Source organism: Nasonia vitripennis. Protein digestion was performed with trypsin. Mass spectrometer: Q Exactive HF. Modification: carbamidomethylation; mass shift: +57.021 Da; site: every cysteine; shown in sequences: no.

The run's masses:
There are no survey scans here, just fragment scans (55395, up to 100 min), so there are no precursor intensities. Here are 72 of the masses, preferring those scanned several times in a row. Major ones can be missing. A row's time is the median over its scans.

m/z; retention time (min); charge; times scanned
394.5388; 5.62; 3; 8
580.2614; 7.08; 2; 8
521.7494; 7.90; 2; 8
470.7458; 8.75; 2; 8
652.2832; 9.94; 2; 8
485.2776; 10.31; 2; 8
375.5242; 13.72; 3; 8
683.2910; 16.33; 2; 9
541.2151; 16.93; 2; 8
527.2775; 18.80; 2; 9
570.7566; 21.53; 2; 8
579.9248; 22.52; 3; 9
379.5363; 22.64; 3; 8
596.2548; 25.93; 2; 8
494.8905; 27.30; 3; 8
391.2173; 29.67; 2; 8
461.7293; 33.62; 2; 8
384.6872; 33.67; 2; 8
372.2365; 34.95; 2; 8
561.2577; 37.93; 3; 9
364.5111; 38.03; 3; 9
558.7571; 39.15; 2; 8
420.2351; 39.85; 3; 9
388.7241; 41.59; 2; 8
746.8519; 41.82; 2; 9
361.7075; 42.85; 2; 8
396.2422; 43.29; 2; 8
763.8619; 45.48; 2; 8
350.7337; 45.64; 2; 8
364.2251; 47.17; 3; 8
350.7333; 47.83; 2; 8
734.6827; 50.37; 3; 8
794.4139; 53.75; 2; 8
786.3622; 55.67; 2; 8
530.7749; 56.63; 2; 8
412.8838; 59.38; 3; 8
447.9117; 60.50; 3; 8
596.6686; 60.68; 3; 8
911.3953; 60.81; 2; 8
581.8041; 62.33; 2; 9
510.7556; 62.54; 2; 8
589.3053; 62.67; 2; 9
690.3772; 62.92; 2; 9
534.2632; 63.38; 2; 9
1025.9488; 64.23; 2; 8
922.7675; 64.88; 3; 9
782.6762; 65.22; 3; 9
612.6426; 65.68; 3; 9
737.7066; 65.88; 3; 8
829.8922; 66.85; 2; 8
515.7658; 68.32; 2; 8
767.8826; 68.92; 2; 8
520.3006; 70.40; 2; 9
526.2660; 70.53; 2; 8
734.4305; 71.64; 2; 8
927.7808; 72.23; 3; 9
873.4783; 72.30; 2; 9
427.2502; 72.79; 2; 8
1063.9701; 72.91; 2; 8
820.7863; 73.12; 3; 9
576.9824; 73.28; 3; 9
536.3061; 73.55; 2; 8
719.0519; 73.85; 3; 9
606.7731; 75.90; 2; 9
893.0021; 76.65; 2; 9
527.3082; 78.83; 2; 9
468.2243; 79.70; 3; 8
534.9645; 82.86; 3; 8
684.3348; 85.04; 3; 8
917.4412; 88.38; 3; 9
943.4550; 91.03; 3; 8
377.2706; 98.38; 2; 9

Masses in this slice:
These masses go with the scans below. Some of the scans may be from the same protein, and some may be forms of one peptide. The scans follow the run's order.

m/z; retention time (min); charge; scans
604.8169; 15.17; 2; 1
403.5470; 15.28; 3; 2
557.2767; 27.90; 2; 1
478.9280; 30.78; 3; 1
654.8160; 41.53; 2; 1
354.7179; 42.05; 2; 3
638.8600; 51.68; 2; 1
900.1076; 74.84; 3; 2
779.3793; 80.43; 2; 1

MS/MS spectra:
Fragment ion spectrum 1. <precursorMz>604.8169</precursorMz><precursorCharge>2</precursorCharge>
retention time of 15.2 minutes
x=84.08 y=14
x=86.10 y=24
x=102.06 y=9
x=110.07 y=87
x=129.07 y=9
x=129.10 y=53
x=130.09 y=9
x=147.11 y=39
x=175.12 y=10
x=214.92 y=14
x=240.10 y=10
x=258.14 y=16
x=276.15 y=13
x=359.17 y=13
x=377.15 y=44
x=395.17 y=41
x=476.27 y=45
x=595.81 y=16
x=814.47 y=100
Call: EQHPAVATVEK - probable
Source protein: Apolipoprotein D (100118091, A0A7M7GC72)
Labelled peaks:
84.08  immonium K-NH3
102.06  a1
110.07  immonium H
129.10  y1-H2O
130.09  y1-NH3
147.11  y1
240.10  b2-H2O
258.14  y2-H2O
276.15  y2
377.15  b3-H2O
395.17  b3
476.27  y4
595.81  p-H2O++
814.47  y8

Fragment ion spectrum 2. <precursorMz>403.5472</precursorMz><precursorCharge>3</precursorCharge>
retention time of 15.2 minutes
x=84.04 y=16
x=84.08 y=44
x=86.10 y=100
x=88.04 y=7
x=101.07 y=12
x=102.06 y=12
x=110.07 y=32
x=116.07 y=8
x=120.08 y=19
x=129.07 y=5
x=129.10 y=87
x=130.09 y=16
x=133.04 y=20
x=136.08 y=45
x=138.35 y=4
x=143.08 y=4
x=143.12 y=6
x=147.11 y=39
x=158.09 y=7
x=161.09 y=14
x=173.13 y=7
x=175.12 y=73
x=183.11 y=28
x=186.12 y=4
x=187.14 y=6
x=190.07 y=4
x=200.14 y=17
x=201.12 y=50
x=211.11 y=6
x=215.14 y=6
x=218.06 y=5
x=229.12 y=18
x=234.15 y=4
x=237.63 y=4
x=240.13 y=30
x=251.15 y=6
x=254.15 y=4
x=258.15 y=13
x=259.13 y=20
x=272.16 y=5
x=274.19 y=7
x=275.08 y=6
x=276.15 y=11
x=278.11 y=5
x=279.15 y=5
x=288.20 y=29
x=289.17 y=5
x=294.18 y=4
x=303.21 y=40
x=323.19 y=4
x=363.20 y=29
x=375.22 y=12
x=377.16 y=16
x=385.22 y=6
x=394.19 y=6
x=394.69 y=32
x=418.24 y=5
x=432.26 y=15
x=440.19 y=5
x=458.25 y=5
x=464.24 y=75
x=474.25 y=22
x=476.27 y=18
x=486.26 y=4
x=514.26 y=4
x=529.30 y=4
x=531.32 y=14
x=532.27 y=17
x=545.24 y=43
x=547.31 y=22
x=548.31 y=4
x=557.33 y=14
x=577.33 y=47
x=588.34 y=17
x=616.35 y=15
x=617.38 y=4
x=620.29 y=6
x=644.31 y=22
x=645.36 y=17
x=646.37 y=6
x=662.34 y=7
Same neutral mass as scan 1, at another charge and at about the same time. Shared peaks include scan 1's y1, y2 and y4.
Call: EQHPAVATVEK - confident
Source protein: Apolipoprotein D (100118091, A0A7M7GC72)
Labelled peaks:
84.04  immonium E-H2O
84.08  immonium K-NH3
101.07  immonium Q
102.06  a1
110.07  immonium H
129.10  y1-H2O
130.09  y1-NH3
147.11  y1
258.15  y2-H2O
259.13  y2-NH3
272.16  y8+++
276.15  y2
375.22  y3
377.16  b3-H2O
476.27  y4
529.30  y5-H2O
545.24  b5-H2O
547.31  y5
644.31  b6-H2O
646.37  y6

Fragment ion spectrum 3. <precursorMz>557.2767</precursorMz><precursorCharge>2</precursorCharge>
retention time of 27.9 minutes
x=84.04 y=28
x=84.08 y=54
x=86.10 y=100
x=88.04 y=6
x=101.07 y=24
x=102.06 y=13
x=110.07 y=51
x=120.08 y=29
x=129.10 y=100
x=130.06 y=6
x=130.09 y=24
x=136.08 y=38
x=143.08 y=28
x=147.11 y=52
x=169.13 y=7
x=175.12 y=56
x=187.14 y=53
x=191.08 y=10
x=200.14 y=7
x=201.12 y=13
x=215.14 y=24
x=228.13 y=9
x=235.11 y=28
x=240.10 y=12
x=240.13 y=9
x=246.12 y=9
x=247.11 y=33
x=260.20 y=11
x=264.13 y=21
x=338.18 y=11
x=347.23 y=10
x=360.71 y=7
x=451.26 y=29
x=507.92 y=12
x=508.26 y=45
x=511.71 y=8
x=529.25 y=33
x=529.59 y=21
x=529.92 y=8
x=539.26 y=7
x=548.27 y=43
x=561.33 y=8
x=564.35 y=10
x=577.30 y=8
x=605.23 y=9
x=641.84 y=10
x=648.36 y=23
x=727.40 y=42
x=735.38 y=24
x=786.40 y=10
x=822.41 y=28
Call: QYSSSVDSLK - confident
Source protein: G domain-containing protein (107980959, A0A7M7J2Y3)
Labelled peaks:
84.04  immonium Q-NH3
84.08  immonium K-NH3
86.10  immonium L/I
88.04  immonium D
101.07  a1
129.10  y1-H2O
130.09  y1-NH3
136.08  immonium Y
147.11  y1
260.20  y2
264.13  a2
347.23  y3
548.27  p-H2O++
561.33  y5
648.36  y6
735.38  y7
822.41  y8

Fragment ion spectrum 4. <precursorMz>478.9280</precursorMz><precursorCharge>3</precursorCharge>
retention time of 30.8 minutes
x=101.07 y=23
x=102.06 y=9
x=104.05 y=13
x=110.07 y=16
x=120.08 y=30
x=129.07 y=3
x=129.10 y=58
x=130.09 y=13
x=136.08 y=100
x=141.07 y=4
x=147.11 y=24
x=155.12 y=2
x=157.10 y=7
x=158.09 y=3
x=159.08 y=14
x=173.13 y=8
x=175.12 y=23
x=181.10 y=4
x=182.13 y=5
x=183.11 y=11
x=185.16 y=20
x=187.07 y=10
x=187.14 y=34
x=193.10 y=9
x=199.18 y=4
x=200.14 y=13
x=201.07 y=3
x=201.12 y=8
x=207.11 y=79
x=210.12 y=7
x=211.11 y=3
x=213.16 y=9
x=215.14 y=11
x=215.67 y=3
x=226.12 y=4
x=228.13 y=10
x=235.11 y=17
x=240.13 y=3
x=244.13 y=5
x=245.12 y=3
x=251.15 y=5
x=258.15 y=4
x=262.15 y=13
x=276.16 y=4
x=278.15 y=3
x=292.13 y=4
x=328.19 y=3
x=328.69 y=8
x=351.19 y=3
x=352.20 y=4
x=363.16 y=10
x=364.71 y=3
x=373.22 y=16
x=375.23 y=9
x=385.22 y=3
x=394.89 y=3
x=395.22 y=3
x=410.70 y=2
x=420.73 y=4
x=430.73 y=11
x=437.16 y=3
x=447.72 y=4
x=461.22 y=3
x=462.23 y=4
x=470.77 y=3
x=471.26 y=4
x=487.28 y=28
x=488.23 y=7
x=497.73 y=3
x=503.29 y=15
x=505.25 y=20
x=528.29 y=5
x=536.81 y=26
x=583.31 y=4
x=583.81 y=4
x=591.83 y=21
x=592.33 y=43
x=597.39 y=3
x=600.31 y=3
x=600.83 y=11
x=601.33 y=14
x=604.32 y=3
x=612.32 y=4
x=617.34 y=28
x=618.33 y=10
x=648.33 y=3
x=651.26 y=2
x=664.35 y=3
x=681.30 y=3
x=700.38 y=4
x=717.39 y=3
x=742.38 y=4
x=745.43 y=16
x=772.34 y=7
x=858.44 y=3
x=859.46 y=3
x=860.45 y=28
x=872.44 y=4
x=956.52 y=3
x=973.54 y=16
Call: AYQVLDKNQISR - confident
Source protein: Apolipoprotein D (100118091, A0A7M7GC72)
Labelled peaks:
101.07  immonium Q
136.08  immonium Y
158.09  y1-NH3
173.13  int IS-CO
175.12  y1
183.11  int IS-H2O
185.16  int VL-CO
200.14  int QV-CO
201.12  int IS
207.11  a2
213.16  int VL
228.13  int QV
235.11  b2
244.13  int DK
245.12  y2-NH3
262.15  y2
292.13  int YQ
363.16  b3
364.71  y6-NH3++
373.22  y6++
375.23  y3
430.73  y7++
462.23  b4
487.28  y8++
503.29  y4
528.29  y9-NH3++
536.81  y9++
591.83  y10-H2O++
592.33  y10-NH3++
600.31  y5-NH3
600.83  y10++
617.34  y5
745.43  y6
860.45  y7
956.52  y8-NH3
973.54  y8

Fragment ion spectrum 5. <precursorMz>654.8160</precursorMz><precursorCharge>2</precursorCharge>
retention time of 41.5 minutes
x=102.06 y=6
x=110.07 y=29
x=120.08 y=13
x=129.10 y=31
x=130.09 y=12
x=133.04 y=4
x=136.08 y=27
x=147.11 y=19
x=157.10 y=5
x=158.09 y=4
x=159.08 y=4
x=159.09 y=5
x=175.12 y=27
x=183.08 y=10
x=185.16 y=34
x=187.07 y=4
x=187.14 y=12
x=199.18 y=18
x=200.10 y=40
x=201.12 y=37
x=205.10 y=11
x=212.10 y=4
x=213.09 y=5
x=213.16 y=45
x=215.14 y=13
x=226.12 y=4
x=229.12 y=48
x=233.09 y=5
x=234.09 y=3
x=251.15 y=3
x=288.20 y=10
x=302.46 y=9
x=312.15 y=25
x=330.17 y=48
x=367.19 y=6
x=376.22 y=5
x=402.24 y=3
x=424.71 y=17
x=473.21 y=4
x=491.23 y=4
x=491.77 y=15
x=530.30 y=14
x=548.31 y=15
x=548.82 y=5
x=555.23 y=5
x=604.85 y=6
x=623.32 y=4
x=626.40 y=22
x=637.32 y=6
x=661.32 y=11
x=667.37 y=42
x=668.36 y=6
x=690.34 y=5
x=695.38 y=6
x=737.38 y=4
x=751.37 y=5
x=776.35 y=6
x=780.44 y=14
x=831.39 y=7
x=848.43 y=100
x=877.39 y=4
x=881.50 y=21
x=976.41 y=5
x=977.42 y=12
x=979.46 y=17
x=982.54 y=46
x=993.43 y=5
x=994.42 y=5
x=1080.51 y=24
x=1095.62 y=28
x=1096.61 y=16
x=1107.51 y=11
Call: VETMPNFNTQK - confident
Source protein: Apolipoprotein D (100118091, A0A7M7GC72)
Labelled peaks:
102.06  immonium E
120.08  immonium F
129.10  y1-H2O
130.09  y1-NH3
147.11  y1
201.12  a2
229.12  b2
312.15  b3-H2O
330.17  b3
376.22  y3
424.71  y7++
473.21  int PNFN
637.32  y5
751.37  y6
831.39  y7-NH3
848.43  y7
979.46  y8
1080.51  y9
Likely interfering peptide: VLITTLHQNLR [z=2] - y1 175.12, b2 213.16, y2 288.20, y3 402.24, y6 780.44, y8 982.54, y9 1095.62

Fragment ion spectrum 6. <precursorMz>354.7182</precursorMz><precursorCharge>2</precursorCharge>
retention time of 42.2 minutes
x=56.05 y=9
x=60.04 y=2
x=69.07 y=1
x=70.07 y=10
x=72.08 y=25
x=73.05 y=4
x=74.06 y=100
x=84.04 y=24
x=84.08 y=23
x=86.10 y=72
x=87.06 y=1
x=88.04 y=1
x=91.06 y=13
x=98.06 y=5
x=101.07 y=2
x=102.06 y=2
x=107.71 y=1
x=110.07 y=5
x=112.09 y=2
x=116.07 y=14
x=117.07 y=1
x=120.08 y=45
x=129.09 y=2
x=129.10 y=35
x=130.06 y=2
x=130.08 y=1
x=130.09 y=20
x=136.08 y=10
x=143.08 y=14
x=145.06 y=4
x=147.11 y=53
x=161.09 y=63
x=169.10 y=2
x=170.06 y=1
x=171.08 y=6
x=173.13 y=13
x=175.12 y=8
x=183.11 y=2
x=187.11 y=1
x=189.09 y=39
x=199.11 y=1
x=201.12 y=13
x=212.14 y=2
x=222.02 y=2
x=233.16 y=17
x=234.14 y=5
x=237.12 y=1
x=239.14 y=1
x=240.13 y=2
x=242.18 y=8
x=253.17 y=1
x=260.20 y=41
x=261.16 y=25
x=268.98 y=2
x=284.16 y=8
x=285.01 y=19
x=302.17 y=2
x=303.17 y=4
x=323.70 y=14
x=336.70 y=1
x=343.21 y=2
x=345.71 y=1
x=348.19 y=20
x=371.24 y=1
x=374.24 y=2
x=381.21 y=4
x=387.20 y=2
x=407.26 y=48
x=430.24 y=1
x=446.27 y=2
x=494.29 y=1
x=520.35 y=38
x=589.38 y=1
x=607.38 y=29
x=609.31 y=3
Call: unassigned

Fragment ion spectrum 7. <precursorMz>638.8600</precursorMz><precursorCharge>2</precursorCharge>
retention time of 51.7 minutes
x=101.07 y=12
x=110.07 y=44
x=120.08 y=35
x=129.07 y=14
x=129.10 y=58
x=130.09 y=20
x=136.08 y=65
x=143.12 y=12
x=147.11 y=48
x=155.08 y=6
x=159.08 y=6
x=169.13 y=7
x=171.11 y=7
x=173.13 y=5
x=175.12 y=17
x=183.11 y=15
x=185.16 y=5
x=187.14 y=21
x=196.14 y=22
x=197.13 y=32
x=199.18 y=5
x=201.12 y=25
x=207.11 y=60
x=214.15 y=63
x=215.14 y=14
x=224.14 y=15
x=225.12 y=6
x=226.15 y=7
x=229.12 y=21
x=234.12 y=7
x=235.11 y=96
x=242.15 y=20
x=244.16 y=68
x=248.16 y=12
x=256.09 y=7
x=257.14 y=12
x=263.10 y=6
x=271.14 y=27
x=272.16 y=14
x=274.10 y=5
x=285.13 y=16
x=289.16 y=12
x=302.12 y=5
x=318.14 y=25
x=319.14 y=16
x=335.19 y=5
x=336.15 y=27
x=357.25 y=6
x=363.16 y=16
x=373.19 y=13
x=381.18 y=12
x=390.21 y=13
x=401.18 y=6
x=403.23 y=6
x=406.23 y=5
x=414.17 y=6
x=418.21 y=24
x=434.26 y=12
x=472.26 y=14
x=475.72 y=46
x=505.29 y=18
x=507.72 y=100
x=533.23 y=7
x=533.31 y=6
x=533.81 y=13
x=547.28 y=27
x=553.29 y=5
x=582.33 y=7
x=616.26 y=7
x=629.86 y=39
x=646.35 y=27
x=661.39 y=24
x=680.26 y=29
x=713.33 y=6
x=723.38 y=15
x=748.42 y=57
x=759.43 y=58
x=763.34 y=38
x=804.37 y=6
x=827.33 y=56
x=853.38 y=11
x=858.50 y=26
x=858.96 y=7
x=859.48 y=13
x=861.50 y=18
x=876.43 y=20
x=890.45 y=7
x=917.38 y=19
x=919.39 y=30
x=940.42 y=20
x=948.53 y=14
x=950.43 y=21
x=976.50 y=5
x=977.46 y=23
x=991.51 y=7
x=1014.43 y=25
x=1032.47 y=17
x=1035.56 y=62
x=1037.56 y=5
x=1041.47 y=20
Call: QISSLSGVASSIK - confident
Source protein: Apolipoprotein D (100118091, A0A7M7GC72)
Labelled peaks:
101.07  a1
129.10  y1-H2O
130.09  y1-NH3
147.11  y1
214.15  a2
224.14  b2-H2O
225.12  b2-NH3
242.15  b2
434.26  y4
505.29  y5
629.86  p-H2O++
661.39  y7
748.42  y8
861.50  y9
948.53  y10
1035.56  y11
Likely interfering peptide: VGNFVLVANNTK [z=2] - y2 248.16, b3 271.14, b4 418.21, y5 547.28, y6 646.35, y7 759.43, y8 858.50

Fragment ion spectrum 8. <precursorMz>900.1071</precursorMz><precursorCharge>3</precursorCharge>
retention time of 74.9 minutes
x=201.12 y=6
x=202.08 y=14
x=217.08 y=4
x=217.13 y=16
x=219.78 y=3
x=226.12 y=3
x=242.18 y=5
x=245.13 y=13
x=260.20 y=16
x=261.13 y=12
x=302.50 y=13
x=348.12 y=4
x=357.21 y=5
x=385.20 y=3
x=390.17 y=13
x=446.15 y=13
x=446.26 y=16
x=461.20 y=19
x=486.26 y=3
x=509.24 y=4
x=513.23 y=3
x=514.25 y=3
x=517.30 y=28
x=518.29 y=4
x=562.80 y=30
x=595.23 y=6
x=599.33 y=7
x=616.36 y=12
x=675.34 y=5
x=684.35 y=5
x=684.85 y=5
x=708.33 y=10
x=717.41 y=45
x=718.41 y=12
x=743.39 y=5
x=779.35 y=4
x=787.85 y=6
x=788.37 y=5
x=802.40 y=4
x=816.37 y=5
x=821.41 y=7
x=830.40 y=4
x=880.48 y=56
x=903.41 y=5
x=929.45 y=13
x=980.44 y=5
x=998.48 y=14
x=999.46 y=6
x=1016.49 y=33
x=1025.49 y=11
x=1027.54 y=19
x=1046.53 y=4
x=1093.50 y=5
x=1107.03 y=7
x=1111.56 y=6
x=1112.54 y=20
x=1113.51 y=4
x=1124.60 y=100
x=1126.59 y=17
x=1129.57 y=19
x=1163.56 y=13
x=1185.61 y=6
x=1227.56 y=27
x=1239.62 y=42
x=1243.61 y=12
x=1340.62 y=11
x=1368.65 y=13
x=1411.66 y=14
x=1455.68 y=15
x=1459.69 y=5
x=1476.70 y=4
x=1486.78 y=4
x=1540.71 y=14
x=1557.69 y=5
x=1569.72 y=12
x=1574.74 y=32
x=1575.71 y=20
Call: IKDLESGGESINSEDPFYTVAGEIK - confident
Source protein: Tetratricopeptide SHNi-TPR domain-containing protein (100121842, A0A7M7GFB5)
Labelled peaks:
201.12  int SI
202.08  int NS
217.08  int ES
217.13  int PF-CO
242.18  b2
245.13  int PF
260.20  y2
357.21  b3
446.15  int NSED
446.26  y4
509.24  int PFYT
517.30  y5
562.80  y10++
599.33  b5
616.36  y6
717.41  y7
743.39  b7
779.35  b15-NH3++
787.85  b15++
880.48  y8
929.45  b9
998.48  b10-H2O
999.46  b10-NH3
1016.49  b10
1027.54  y9
1111.56  b11-H2O
1112.54  b11-NH3
1124.60  y10
1129.57  b11
1239.62  y11
1243.61  b12
1368.65  y12
1455.68  y13
1459.69  b14
1557.69  b15-NH3
1569.72  y14
1574.74  b15

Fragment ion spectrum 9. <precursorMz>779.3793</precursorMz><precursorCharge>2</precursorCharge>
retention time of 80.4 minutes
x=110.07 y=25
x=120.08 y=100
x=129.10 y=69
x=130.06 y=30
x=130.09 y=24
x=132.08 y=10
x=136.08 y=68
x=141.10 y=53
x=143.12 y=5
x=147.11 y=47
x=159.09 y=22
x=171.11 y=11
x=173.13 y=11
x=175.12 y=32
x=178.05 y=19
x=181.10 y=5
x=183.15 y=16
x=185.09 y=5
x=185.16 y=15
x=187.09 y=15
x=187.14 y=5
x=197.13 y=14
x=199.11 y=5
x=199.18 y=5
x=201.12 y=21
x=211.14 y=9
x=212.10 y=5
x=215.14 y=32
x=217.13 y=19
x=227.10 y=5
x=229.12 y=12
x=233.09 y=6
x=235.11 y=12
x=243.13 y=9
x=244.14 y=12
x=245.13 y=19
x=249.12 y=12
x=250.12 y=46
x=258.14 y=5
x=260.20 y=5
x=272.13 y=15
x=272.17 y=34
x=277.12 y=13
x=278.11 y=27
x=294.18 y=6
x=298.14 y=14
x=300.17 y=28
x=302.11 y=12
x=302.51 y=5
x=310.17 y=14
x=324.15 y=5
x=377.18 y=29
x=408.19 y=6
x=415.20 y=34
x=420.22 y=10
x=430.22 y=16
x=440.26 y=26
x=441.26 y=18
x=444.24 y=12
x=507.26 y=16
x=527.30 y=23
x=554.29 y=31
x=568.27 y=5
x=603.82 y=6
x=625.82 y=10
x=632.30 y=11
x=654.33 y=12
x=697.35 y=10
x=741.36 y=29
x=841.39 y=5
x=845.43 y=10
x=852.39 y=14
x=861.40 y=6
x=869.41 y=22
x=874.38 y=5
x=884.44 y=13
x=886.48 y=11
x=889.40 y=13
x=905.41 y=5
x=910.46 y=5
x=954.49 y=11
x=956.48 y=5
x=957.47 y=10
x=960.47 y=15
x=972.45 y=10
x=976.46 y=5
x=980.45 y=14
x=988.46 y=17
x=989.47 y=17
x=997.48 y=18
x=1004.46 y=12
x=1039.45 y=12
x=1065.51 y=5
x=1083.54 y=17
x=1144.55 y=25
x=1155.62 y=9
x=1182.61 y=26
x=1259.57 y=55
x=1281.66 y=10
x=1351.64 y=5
Call: unidentified

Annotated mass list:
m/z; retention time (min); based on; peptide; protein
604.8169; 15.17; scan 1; EQHPAVATVEK; Apolipoprotein D (A0A7M7GC72)
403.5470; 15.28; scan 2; EQHPAVATVEK; Apolipoprotein D (A0A7M7GC72)
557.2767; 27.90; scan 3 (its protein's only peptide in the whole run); QYSSSVDSLK; G domain-containing protein (A0A7M7J2Y3) (rests on one peptide)
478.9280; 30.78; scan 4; AYQVLDKNQISR; Apolipoprotein D (A0A7M7GC72)
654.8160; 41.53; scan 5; VETMPNFNTQK; Apolipoprotein D (A0A7M7GC72)
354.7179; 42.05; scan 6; unassigned; -
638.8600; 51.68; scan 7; QISSLSGVASSIK; Apolipoprotein D (A0A7M7GC72)
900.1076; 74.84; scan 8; IKDLESGGESINSEDPFYTVAGEIK; Tetratricopeptide SHNi-TPR domain-containing protein (A0A7M7GFB5)
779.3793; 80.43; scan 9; unassigned; -

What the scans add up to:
- Scans 1, 2, 4, 5 and 7: 4 peptides of Apolipoprotein D (100118091, A0A7M7GC72). These scans cover residues 27-37, 77-89 and 150-172 of its 200 residues.